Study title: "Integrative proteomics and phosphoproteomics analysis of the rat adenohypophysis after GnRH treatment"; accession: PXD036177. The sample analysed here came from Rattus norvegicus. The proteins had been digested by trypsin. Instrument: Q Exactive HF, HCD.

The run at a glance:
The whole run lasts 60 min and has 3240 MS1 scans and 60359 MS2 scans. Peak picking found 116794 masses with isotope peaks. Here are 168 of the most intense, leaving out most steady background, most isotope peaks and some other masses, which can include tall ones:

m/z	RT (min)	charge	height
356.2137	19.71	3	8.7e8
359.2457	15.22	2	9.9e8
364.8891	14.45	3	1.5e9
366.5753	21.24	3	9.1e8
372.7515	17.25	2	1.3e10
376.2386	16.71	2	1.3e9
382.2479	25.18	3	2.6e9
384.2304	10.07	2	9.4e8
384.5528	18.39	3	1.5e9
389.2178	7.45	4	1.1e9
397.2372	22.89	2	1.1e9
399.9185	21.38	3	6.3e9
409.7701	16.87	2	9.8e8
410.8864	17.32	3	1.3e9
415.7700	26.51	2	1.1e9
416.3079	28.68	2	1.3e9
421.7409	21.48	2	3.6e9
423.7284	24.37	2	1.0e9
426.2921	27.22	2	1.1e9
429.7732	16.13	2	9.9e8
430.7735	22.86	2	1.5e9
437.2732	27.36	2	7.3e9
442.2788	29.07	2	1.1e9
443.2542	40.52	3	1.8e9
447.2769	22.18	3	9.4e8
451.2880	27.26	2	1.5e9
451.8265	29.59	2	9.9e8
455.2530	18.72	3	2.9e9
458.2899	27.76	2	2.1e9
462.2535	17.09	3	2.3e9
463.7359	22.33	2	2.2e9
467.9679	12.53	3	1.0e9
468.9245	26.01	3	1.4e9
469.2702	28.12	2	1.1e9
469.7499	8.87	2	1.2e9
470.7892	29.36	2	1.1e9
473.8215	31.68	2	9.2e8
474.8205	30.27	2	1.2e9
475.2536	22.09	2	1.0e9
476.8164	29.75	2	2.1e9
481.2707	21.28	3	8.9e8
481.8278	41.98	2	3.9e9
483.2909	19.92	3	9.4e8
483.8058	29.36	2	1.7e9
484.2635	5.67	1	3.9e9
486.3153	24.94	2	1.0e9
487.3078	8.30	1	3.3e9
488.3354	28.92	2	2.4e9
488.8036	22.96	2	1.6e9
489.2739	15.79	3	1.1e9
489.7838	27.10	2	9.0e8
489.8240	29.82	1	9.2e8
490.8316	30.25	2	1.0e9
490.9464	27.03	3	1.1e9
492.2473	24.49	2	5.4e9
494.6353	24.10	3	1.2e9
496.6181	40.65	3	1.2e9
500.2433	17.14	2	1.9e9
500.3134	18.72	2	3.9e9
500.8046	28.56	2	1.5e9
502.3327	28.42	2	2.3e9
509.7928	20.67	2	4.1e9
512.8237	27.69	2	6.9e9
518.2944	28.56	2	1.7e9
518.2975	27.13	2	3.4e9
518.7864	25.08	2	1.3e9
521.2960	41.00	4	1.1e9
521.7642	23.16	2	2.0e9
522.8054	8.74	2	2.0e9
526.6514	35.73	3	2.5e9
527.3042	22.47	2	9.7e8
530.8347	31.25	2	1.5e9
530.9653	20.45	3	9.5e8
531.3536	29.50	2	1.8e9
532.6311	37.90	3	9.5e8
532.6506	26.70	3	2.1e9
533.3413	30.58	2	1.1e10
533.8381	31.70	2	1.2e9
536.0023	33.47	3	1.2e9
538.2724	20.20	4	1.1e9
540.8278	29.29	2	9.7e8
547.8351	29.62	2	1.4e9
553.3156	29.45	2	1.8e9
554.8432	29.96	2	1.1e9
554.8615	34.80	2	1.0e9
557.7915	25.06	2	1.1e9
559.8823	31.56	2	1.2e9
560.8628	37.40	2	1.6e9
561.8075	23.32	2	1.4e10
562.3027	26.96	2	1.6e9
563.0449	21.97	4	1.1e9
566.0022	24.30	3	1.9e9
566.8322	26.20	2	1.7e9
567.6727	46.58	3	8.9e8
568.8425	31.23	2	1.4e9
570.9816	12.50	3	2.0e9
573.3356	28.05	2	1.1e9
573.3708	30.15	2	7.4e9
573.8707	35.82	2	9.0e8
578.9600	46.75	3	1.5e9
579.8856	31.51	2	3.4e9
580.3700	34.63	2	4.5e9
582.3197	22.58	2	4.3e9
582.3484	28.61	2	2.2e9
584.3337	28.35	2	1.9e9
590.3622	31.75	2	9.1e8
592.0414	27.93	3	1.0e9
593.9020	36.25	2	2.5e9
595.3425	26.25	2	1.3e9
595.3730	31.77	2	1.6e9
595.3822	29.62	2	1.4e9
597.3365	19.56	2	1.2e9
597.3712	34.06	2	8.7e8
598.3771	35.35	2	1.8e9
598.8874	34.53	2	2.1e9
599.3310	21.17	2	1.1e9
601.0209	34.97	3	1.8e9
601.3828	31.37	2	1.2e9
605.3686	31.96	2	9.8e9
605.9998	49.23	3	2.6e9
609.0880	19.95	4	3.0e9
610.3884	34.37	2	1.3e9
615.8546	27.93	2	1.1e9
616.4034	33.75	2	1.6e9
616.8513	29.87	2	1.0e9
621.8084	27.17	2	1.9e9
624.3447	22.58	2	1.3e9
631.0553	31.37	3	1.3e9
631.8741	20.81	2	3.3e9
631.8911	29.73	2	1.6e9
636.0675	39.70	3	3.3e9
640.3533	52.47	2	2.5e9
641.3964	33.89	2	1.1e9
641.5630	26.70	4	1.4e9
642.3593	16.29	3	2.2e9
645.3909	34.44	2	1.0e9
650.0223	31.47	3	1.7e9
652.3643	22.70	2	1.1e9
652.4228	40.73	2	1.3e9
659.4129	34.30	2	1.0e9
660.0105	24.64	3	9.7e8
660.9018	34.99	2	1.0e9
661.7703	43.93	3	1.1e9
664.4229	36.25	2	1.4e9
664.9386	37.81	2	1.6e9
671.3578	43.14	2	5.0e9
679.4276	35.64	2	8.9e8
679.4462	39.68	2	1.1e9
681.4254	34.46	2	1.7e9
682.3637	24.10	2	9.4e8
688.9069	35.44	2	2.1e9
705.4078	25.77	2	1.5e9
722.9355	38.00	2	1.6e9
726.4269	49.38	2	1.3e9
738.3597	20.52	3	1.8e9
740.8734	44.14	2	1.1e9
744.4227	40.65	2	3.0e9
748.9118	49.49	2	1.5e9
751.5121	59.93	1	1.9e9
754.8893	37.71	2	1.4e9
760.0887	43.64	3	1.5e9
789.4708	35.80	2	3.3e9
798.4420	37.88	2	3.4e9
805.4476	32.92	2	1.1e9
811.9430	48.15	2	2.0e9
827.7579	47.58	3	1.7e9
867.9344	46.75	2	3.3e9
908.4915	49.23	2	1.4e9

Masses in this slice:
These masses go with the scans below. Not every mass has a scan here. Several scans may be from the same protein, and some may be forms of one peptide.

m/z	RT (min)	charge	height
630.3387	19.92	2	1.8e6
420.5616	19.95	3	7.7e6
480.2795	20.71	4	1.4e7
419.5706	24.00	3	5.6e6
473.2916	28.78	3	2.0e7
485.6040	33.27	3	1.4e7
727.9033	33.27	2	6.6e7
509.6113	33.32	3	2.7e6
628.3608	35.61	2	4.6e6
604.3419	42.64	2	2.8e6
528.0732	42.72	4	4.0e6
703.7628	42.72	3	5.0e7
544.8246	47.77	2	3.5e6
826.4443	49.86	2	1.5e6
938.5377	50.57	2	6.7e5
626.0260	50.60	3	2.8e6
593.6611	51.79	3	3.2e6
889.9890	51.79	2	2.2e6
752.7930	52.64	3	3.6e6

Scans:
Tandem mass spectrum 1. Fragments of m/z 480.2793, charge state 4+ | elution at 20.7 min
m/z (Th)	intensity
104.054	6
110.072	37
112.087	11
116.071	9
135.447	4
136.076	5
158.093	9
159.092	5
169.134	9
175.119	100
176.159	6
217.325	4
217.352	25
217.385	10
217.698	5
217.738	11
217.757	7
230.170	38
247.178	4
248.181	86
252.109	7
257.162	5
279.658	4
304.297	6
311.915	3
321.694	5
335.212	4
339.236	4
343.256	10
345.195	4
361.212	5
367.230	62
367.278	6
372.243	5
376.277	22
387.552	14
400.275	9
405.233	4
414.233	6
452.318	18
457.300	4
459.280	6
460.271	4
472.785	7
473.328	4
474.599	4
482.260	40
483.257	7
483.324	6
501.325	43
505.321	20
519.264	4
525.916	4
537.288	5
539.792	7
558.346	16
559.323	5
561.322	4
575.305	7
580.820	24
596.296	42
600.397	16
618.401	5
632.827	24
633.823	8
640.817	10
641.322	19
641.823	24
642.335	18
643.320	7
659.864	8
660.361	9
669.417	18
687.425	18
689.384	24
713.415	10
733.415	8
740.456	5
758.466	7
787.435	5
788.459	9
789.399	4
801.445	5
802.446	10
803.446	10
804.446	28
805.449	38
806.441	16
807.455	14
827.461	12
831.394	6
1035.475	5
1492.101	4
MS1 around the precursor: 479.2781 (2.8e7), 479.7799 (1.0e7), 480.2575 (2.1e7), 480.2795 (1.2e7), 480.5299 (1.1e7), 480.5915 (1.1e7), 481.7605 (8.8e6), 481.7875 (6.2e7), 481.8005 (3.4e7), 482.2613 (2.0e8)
Potential peptides: {"[TMT6plex]-IGTVSAPVHNAHEK[TMT6plex]": "confident, 99%"}
Peak labels:
- y1, 376.277
- y2, 505.321
- y3++, 321.694
- y4, 713.415
- y5, 827.461
- y5++, 414.233
- y8++, 580.820
- y8+++, 387.552
- y10++, 659.864
- b1, 343.256
- b2, 400.275
- b3, 501.325
- b4, 600.397
- b5, 687.425
- b6, 758.466
- y5-H2O++, 405.233
- b5-H2O, 669.417
- b6-H2O, 740.456
- a3, 473.328
- immonium H, 110.072
- tag ion, 230.170
- y10++ isotope, 660.361

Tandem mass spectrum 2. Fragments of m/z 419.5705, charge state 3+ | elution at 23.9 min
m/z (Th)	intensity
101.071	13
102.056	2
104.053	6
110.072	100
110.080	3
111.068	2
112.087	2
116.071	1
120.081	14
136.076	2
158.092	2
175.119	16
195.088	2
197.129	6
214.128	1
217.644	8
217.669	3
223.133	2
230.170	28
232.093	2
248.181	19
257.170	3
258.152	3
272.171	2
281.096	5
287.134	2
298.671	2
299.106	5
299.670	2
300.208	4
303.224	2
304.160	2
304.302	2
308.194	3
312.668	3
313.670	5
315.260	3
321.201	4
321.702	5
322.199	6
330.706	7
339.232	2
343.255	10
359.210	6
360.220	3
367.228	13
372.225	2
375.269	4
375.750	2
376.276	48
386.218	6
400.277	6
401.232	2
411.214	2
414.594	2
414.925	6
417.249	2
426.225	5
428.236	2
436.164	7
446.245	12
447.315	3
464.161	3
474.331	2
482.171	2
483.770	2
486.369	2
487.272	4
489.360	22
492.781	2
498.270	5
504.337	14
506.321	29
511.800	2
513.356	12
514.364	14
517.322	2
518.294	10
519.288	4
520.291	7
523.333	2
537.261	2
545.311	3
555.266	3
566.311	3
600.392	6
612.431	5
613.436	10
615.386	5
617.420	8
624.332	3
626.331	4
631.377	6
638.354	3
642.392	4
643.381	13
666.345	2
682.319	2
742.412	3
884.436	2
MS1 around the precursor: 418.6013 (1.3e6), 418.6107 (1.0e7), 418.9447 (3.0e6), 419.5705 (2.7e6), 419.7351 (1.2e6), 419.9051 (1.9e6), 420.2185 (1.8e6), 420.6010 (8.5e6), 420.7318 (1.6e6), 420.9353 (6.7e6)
Potential peptides: {"[TMT6plex]-HMQITIER": "probable, 90%"}
Peak labels:
- y1, 175.119
- y2, 304.160
- y3, 417.249
- y4, 518.294
- y5, 631.377
- b1, 367.228
- b2, 498.270
- b3, 626.331
- b3++, 313.670
- y1-NH3, 158.092
- y2-NH3, 287.134
- y6-NH3, 742.412
- a1, 339.232
- immonium Q, 101.071
- immonium E, 102.056
- immonium M, 104.053
- immonium H, 110.072
- immonium R-NH3, 112.087
- tag ion, 230.170

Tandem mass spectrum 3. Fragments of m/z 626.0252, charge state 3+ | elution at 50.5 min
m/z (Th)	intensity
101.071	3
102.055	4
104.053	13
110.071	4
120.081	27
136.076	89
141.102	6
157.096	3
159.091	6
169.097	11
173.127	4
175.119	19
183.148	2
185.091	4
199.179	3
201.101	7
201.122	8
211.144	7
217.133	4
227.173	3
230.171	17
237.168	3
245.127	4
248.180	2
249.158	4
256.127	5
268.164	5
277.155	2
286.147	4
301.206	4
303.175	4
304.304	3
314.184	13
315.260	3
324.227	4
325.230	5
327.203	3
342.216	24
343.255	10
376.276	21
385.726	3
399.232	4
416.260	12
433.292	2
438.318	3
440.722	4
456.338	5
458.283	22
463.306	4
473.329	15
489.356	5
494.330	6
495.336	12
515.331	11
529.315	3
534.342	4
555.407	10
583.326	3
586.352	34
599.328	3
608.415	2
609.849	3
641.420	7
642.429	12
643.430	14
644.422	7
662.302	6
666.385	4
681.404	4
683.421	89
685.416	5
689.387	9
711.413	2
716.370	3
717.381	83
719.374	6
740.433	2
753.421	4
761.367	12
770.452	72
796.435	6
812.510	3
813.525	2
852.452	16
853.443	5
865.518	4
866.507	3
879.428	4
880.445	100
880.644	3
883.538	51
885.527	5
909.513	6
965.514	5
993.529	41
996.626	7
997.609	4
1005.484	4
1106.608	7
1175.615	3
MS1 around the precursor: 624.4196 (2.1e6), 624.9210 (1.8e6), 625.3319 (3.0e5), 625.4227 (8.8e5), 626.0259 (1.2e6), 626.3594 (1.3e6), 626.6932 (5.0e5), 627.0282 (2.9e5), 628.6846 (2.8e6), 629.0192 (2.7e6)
Potential peptides: {"[TMT6plex]-IN[Deamidated]AGMYILSPAVLQR": "confident, 99%"}
Peak labels:
- y1, 175.119
- y2, 303.175
- y3, 416.260
- y4, 515.331
- y6, 683.421
- y6++, 342.216
- y7, 770.452
- y7++, 385.726
- y8, 883.538
- y9, 996.626
- b1, 343.255
- b2, 458.283
- b3, 529.315
- b5, 717.381
- b6, 880.445
- b7, 993.529
- b8, 1106.608
- y3-NH3, 399.232
- y7-NH3, 753.421
- y8-H2O, 865.518
- y8-NH3, 866.507
- a1, 315.260
- a5, 689.387
- a6, 852.452
- internal PA-CO, 141.102
- internal SP-CO, 157.096
- internal PA, 169.097
- internal LS-CO, 173.127
- internal SP, 185.091
- internal LS, 201.122
- internal YI-CO, 249.158
- internal SPA, 256.127
- internal PAV, 268.164
- internal YI, 277.155
- immonium Q, 101.071
- immonium M, 104.053
- immonium Y, 136.076
- tag ion, 230.171

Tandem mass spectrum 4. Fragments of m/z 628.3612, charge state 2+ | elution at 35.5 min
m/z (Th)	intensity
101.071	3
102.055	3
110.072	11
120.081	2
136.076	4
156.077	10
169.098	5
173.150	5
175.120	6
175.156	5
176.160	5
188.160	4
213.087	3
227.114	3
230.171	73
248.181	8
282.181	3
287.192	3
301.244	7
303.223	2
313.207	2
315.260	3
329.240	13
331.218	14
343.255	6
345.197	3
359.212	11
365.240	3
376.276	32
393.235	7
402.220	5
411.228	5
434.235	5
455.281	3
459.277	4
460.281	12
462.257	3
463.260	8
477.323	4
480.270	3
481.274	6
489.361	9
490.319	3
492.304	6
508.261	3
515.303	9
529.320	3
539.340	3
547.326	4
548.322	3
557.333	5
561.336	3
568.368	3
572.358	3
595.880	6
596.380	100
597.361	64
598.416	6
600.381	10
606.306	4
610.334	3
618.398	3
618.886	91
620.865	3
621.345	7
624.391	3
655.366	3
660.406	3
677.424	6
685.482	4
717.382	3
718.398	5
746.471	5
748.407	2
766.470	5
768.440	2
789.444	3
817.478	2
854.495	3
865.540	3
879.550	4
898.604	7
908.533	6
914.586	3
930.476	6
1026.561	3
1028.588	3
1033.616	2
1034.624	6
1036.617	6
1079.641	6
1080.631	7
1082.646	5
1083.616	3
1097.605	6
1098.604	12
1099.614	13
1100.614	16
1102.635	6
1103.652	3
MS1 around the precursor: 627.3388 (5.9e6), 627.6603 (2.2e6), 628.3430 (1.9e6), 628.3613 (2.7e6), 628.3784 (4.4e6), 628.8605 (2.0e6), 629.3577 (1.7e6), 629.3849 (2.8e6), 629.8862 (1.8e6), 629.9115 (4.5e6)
Potential peptides: {"[TMT6plex]-GDLMAYK[TMT6plex]": "probable, 90%"}
Peak labels:
- y1, 376.276
- y2, 539.340
- y5, 854.495
- b1, 287.192
- b2, 402.220
- b3, 515.303
- b5, 717.382
- immonium Y, 136.076
- tag ion, 230.171

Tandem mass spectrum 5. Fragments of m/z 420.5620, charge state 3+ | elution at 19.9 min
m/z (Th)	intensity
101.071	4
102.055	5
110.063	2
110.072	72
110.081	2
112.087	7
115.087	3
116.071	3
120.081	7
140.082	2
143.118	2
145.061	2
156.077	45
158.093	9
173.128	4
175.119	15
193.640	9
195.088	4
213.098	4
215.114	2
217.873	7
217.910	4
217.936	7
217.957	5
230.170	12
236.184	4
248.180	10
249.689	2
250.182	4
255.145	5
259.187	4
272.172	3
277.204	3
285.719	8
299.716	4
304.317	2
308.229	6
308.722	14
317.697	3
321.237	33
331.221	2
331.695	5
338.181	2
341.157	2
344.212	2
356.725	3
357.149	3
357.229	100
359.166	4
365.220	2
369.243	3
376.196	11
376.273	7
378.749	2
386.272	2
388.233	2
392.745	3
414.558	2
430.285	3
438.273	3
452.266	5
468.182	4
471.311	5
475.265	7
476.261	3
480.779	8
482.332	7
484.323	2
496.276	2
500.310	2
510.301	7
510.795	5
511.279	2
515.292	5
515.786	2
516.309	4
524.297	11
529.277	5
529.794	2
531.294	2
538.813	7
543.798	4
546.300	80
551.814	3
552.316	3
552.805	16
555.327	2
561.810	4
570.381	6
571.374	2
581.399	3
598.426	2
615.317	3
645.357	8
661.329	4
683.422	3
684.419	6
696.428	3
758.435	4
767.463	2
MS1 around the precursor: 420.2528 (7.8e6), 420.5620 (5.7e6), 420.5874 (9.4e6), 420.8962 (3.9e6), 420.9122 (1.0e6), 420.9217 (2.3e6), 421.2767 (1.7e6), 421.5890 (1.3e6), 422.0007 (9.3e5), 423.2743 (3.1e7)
Potential peptides: {"[TMT6plex]-RFELQGSGH": "confident, 99%"}
Peak labels:
- y1, 156.077
- y2, 213.098
- y4, 357.149
- b1, 386.272
- b1++, 193.640
- b3++, 331.695
- b4++, 388.233
- b5++, 452.266
- b6++, 480.779
- b7++, 524.297
- b8++, 552.805
- y2-H2O, 195.088
- y5-NH3, 468.182
- b2-NH3, 516.309
- b3-NH3, 645.357
- b4-NH3, 758.435
- b7-H2O++, 515.292
- b7-NH3++, 515.786
- b8-H2O++, 543.798
- prec-H2O+++, 414.558
- immonium Q, 101.071
- immonium E, 102.055
- immonium H, 110.072
- immonium R-NH3, 112.087
- immonium F, 120.081
- tag ion, 230.170

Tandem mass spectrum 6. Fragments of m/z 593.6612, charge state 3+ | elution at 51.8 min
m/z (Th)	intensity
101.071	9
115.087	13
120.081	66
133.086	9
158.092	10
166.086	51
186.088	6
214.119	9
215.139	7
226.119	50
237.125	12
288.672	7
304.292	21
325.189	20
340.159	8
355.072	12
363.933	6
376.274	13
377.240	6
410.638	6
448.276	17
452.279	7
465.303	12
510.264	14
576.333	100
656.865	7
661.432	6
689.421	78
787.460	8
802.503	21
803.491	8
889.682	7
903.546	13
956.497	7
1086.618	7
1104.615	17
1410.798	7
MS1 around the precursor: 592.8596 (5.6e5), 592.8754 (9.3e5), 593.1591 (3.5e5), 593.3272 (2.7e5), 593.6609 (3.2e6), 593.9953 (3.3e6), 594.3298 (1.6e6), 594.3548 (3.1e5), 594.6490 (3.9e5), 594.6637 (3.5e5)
Potential peptides: {"[TMT6plex]-FAQILTSNPQVNAF": "confident, 99%"}
Peak labels:
- y1, 166.086
- y2, 237.125
- b1, 377.240
- b2, 448.276
- b3, 576.333
- b4, 689.421
- b5, 802.503
- b6, 903.546
- b8, 1104.615
- b8-H2O, 1086.618
- b11-H2O, 1410.798
- internal NA-CO, 158.092
- internal NA, 186.088
- internal VN, 214.119
- internal LT, 215.139
- internal PQ, 226.119
- internal PQV, 325.189
- internal NPQ, 340.159
- internal PQVNA, 510.264
- immonium Q, 101.071
- immonium F, 120.081

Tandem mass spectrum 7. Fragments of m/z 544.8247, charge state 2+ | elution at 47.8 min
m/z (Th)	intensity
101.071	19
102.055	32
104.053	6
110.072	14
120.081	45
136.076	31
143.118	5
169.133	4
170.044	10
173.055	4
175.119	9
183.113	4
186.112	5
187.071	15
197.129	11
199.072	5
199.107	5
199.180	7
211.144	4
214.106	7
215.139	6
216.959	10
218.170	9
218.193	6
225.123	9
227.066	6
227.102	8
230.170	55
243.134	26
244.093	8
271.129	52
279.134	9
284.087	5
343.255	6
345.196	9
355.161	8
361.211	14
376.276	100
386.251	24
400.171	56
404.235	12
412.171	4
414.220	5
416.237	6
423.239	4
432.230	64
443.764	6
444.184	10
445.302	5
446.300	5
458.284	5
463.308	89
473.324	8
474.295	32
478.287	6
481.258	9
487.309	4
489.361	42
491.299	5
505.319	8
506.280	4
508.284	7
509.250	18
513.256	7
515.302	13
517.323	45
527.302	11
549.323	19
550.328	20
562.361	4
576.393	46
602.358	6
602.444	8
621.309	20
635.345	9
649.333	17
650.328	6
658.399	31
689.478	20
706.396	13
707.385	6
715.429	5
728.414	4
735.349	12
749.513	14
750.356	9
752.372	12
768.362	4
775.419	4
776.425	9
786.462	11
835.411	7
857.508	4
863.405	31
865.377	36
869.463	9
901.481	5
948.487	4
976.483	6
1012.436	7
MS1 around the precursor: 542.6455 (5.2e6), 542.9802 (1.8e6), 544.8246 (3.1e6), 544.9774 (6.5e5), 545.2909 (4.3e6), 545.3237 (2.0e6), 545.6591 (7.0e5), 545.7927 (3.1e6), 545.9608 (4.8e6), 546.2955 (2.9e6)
Potential peptides: {"[Acetyl]-IDEILSK[TMT6plex]": "confident, 98%"}
Peak labels:
- y1, 376.276
- y2, 463.308
- y3, 576.393
- y4, 689.478
- b2, 271.129
- b3, 400.171
- b4, 513.256
- y2-H2O, 445.302
- a2, 243.134
- immonium E, 102.055
- tag ion, 230.170

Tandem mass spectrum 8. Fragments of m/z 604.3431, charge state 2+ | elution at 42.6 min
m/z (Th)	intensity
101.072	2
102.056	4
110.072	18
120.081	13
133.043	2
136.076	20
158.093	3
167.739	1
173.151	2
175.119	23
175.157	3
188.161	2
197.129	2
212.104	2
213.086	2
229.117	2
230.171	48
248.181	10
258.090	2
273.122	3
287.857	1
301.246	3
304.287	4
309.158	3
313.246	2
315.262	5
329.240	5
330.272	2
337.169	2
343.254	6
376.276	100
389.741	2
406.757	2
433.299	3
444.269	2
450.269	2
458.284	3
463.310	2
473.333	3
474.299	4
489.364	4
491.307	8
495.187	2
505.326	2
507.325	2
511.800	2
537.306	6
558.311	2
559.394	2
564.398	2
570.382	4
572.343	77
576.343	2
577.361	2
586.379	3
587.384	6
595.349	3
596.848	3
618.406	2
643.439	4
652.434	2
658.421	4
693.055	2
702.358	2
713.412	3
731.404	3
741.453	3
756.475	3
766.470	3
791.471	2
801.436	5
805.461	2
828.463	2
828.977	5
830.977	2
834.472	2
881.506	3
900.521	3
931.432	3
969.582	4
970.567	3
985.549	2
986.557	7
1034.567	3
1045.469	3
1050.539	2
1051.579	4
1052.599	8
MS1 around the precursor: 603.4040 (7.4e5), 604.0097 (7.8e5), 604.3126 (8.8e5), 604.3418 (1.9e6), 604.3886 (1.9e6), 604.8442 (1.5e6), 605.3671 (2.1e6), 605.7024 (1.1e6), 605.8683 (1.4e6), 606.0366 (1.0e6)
Potential peptides: {"[TMT6plex]-IMIAM[Oxidation]LDR": "probable, 90%"}
Peak labels:
- y1, 175.119
- b1, 343.254
- b2, 474.299
- b3, 587.384
- b4, 658.421
- b5, 805.461
- y1-NH3, 158.093
- y2-NH3, 273.122
- y7-CH4SO, 801.436
- b6-H2O, 900.521
- a1, 315.262
- a3, 559.394
- prec-CH4SO++, 572.343
- prec-H2O++, 595.349
- tag ion, 230.171

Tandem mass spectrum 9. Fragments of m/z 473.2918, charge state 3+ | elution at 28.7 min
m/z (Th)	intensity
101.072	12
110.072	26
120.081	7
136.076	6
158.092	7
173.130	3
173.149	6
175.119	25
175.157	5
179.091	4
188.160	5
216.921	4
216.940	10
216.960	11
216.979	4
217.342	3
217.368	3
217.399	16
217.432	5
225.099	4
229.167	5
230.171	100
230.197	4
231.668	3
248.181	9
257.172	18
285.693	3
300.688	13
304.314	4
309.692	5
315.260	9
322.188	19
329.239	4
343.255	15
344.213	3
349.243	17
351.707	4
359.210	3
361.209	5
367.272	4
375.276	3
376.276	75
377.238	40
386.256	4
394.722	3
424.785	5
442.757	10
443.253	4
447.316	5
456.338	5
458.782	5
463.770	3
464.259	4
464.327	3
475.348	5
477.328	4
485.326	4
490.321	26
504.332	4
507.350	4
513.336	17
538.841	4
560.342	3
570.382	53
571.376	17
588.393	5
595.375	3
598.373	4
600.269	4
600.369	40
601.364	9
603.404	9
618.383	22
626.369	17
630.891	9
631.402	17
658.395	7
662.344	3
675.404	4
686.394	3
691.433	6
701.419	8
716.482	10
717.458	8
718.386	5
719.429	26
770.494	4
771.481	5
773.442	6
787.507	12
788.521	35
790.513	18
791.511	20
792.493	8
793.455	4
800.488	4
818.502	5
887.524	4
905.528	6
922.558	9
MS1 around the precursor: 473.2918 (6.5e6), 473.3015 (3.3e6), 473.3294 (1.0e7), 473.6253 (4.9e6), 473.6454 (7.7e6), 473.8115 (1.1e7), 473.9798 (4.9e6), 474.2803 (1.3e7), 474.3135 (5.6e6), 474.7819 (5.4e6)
Potential peptides: {"[TMT6plex]-FIQTVSHK[TMT6plex]": "confident, 99%"}
Peak labels:
- y1, 376.276
- y2, 513.336
- y2++, 257.172
- y3, 600.369
- y3++, 300.688
- y5, 800.488
- b1, 377.238
- b2, 490.321
- b3, 618.383
- b4, 719.429
- b5, 818.502
- b6, 905.528
- b3-NH3, 601.364
- b4-H2O, 701.419
- b6-H2O, 887.524
- a1, 349.243
- a4, 691.433
- immonium Q, 101.072
- immonium H, 110.072
- immonium F, 120.081
- tag ion, 230.171

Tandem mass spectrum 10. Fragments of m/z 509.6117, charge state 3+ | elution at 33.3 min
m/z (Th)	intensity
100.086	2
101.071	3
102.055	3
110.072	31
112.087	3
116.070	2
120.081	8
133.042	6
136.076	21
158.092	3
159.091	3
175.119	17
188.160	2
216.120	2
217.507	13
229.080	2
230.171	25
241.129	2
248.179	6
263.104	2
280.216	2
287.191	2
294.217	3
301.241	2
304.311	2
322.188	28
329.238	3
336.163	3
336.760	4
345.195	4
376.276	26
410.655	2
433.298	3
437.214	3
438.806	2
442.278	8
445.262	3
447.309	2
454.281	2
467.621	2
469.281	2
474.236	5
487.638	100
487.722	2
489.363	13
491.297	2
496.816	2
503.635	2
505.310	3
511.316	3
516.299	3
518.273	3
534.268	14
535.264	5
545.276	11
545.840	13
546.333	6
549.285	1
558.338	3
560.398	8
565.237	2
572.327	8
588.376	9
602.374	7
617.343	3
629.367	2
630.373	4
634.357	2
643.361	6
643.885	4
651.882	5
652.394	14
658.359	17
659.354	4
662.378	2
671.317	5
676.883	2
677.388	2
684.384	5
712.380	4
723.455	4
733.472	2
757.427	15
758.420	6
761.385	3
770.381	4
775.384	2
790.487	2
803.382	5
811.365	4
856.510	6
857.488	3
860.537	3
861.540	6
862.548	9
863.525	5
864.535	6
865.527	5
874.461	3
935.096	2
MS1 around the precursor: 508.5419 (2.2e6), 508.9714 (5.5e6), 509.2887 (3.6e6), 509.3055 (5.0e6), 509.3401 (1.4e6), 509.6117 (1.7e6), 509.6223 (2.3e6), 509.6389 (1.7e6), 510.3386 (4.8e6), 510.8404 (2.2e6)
Potential peptides: {"[TMT6plex]-EN[Deamidated]AIVVHPDFR": "probable, 95%"}
Peak labels:
- y1, 175.119
- y2, 322.188
- y3, 437.214
- y4, 534.268
- y5, 671.317
- y5++, 336.163
- y6, 770.381
- b2, 474.236
- b3, 545.276
- b4, 658.359
- b5, 757.427
- b6, 856.510
- y1-NH3, 158.092
- immonium E, 102.055
- immonium H, 110.072
- immonium R-NH3, 112.087
- immonium F, 120.081
- tag ion, 230.171

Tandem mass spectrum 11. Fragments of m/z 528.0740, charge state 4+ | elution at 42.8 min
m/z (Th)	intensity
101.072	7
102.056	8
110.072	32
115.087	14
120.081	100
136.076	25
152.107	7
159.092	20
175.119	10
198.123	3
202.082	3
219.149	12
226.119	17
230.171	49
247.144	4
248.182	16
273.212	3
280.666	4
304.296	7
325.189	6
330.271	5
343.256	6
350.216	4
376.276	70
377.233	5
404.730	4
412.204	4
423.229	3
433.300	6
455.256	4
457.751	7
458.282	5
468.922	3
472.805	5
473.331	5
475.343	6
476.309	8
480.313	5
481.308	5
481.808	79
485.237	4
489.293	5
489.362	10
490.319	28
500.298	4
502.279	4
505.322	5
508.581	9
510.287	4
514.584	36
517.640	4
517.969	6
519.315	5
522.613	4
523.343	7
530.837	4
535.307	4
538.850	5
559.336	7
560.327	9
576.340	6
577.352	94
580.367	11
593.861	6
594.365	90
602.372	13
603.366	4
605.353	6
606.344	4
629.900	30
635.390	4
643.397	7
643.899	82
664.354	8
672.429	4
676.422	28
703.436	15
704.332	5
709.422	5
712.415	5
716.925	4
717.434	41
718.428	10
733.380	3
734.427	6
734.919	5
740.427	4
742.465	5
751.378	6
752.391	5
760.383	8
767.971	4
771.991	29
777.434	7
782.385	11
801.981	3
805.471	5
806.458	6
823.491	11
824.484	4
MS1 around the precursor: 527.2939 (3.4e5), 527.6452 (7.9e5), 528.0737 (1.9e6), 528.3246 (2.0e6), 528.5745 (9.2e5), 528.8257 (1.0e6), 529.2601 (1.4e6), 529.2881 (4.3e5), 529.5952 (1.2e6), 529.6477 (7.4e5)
Potential peptides: {"[TMT6plex]-FVEK[TMT6plex]PQVFVSNK[TMT6plex]": "confident, 99%"}
Peak labels:
- y1, 376.276
- y2, 490.319
- y3, 577.352
- y4, 676.422
- y5, 823.491
- b2, 476.309
- b3, 605.353
- b4++, 481.808
- b6++, 594.365
- b7++, 643.899
- b8++, 717.434
- y3-H2O, 559.336
- y3-NH3, 560.327
- y3-NH3++, 280.666
- y5-H2O, 805.471
- y5-NH3, 806.458
- b4-H2O++, 472.805
- b7-NH3++, 635.390
- internal PQ-CO, 198.123
- internal SN, 202.082
- internal VF-CO, 219.149
- internal PQ, 226.119
- internal VF, 247.144
- internal PQV, 325.189
- immonium Q, 101.072
- immonium E, 102.056
- immonium F, 120.081
- tag ion, 230.171

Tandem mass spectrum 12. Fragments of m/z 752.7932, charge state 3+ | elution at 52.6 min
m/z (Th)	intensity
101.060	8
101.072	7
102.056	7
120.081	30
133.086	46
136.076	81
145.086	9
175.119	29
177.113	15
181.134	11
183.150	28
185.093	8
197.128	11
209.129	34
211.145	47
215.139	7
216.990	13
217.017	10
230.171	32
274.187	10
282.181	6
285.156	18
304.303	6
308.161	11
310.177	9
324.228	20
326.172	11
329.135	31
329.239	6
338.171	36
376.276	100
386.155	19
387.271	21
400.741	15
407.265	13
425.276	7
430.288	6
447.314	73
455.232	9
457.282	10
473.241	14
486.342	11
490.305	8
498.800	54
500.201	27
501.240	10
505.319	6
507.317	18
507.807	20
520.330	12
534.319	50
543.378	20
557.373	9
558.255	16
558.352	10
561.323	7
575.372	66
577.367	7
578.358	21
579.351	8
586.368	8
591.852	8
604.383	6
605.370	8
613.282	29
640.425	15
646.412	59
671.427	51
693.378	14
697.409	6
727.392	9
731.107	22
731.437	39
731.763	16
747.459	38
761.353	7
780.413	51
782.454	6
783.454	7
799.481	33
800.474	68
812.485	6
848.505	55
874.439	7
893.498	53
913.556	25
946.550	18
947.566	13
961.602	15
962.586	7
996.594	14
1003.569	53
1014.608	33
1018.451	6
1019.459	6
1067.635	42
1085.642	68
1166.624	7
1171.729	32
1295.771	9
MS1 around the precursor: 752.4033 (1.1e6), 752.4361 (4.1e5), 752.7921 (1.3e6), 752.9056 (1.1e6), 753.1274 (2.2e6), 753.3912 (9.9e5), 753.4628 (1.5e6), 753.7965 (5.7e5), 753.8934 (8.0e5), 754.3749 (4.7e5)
Potential peptides: {"[TMT6plex]-VTIQELTAPLLTTAQAK[TMT6plex]": "confident, 99%"}
Peak labels:
- y1, 376.276
- y2, 447.314
- y3, 575.372
- y4, 646.412
- y5, 747.459
- y6, 848.505
- y9, 1171.729
- y9++, 586.368
- b1, 329.239
- b2, 430.288
- b4, 671.427
- b5, 800.474
- b6, 913.556
- b7, 1014.608
- b8, 1085.642
- b10, 1295.771
- y3-NH3, 558.352
- y9-H2O++, 577.367
- b5-NH3, 783.454
- b7-H2O, 996.594
- b8-H2O, 1067.635
- internal APL, 282.181
- internal PLL, 324.228
- internal PLLT, 425.276
- immonium Q, 101.072
- immonium E, 102.056
- tag ion, 230.171

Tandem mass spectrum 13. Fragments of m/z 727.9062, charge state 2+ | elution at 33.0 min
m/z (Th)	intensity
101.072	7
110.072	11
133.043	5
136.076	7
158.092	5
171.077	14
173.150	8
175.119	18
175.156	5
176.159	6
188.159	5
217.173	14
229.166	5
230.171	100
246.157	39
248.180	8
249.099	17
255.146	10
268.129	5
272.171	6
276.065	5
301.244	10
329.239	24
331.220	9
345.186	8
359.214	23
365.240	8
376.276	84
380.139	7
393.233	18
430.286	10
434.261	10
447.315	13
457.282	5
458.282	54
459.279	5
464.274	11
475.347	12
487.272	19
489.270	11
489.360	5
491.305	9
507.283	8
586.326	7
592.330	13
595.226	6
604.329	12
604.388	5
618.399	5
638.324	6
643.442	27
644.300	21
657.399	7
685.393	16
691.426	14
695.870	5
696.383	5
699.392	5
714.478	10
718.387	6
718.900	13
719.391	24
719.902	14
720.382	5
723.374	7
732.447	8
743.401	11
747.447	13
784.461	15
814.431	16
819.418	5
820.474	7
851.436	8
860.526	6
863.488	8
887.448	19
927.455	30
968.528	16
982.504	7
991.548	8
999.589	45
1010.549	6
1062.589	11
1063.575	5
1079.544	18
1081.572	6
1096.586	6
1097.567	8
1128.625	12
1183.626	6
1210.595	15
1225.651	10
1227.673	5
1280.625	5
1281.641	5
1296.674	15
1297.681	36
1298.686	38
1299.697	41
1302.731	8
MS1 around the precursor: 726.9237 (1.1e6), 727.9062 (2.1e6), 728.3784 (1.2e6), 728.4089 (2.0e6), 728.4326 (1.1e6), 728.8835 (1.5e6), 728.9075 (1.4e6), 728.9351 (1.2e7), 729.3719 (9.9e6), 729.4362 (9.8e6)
Potential peptides: {"[TMT6plex]-YAQMQLDK[TMT6plex]": "confident, 99%"}
Peak labels:
- y1, 376.276
- y2, 491.305
- y3, 604.388
- y4, 732.447
- y5, 863.488
- y6, 991.548
- y7, 1062.589
- b1, 393.233
- b2, 464.274
- b3, 592.330
- b4, 723.374
- b5, 851.436
- b7, 1079.544
- y6-H2O++, 487.272
- a1, 365.240
- prec-H2O++, 718.900
- prec-NH3++, 719.391
- immonium Q, 101.072
- immonium Y, 136.076
- tag ion, 230.171

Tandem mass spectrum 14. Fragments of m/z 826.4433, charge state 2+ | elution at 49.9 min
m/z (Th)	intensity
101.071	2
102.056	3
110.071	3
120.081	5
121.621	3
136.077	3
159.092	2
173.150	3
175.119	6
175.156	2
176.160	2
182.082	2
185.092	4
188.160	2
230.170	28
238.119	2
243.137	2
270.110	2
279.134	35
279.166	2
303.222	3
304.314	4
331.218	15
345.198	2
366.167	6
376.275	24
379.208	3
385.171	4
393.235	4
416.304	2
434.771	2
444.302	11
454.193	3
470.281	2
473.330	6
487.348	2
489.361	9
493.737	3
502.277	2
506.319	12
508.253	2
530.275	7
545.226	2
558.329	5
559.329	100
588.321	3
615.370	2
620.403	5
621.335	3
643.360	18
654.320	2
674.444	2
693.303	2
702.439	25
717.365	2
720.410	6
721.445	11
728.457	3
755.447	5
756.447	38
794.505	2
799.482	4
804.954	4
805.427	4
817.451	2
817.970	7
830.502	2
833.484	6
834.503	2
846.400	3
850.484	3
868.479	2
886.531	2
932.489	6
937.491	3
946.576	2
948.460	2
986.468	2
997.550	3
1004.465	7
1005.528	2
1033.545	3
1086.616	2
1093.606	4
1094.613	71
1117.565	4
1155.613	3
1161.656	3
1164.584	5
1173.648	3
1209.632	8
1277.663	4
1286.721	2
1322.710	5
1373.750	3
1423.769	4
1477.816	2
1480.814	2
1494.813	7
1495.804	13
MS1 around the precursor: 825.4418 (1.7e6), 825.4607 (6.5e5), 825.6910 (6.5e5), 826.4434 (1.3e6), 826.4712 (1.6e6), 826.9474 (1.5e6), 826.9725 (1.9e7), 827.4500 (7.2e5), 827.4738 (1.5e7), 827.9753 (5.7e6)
Potential peptides: {"[TMT6plex]-YIPVPSAESLSPY": "confident, 99%"}
Peak labels:
- y1, 182.082
- y2, 279.134
- y3, 366.167
- b1, 393.235
- b2, 506.319
- b4, 702.439
- b5, 799.482
- b6, 886.531
- b8, 1086.616
- b9, 1173.648
- b10, 1286.721
- b11, 1373.750
- b9-H2O, 1155.613
- a4, 674.444
- prec-H2O++, 817.451
- immonium E, 102.056
- immonium Y, 136.077
- tag ion, 230.170

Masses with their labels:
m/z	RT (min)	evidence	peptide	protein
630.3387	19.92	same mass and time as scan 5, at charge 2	[TMT6plex]-RFELQGSGH	Vwa8
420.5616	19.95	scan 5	[TMT6plex]-RFELQGSGH	Vwa8
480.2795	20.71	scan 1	[TMT6plex]-IGTVSAPVHNAHEK[TMT6plex]	Vwa8
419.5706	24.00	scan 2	[TMT6plex]-HMQITIER	Vwa8
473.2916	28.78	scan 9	[TMT6plex]-FIQTVSHK[TMT6plex]	Vwa8
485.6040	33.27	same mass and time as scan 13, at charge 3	[TMT6plex]-YAQMQLDK[TMT6plex]	Becn1
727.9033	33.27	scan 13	[TMT6plex]-YAQMQLDK[TMT6plex]	Becn1
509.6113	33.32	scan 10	[TMT6plex]-EN[Deamidated]AIVVHPDFR	Vwa8
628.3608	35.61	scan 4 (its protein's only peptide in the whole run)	[TMT6plex]-GDLMAYK[TMT6plex]	Megf8 (rests on one peptide)
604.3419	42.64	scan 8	[TMT6plex]-IMIAM[Oxidation]LDR	Gca
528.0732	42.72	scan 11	[TMT6plex]-FVEK[TMT6plex]PQVFVSNK[TMT6plex]	Gmppb
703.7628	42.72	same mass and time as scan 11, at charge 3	[TMT6plex]-FVEK[TMT6plex]PQVFVSNK[TMT6plex]	Gmppb
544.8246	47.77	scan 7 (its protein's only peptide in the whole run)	[Acetyl]-IDEILSK[TMT6plex]	Barx2 (rests on one peptide)
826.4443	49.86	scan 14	[TMT6plex]-YIPVPSAESLSPY	Vwa8
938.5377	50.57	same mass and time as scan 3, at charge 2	[TMT6plex]-IN[Deamidated]AGMYILSPAVLQR	Gmppb
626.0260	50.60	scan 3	[TMT6plex]-IN[Deamidated]AGMYILSPAVLQR	Gmppb
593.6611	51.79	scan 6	[TMT6plex]-FAQILTSNPQVNAF	Vwa8
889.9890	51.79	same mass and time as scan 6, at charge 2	[TMT6plex]-FAQILTSNPQVNAF	Vwa8
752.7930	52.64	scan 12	[TMT6plex]-VTIQELTAPLLTTAQAK[TMT6plex]	Becn1

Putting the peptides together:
- Scans 1, 2, 5, 6, 9, 10 and 14: 7 peptides of von Willebrand factor A domain-containing protein 8 (Vwa8, A0A0G2K3W1). These scans cover residues 360-368, 420-427, 732-745, 887-897, 1464-1476, 1535-1542 and 1844-1857 of its 1905 residues.
- Scans 3 and 11: 2 peptides of Mannose-1-phosphate guanylyltransferase catalytic subunit beta (Gmppb, A6I329). These scans cover residues 159-185 of its 360 residues.
- Scans 12 and 13: 2 peptides of Beclin-1 (Becn1, Q91XJ1). These scans cover residues 36-52 and 254-261 of its 448 residues.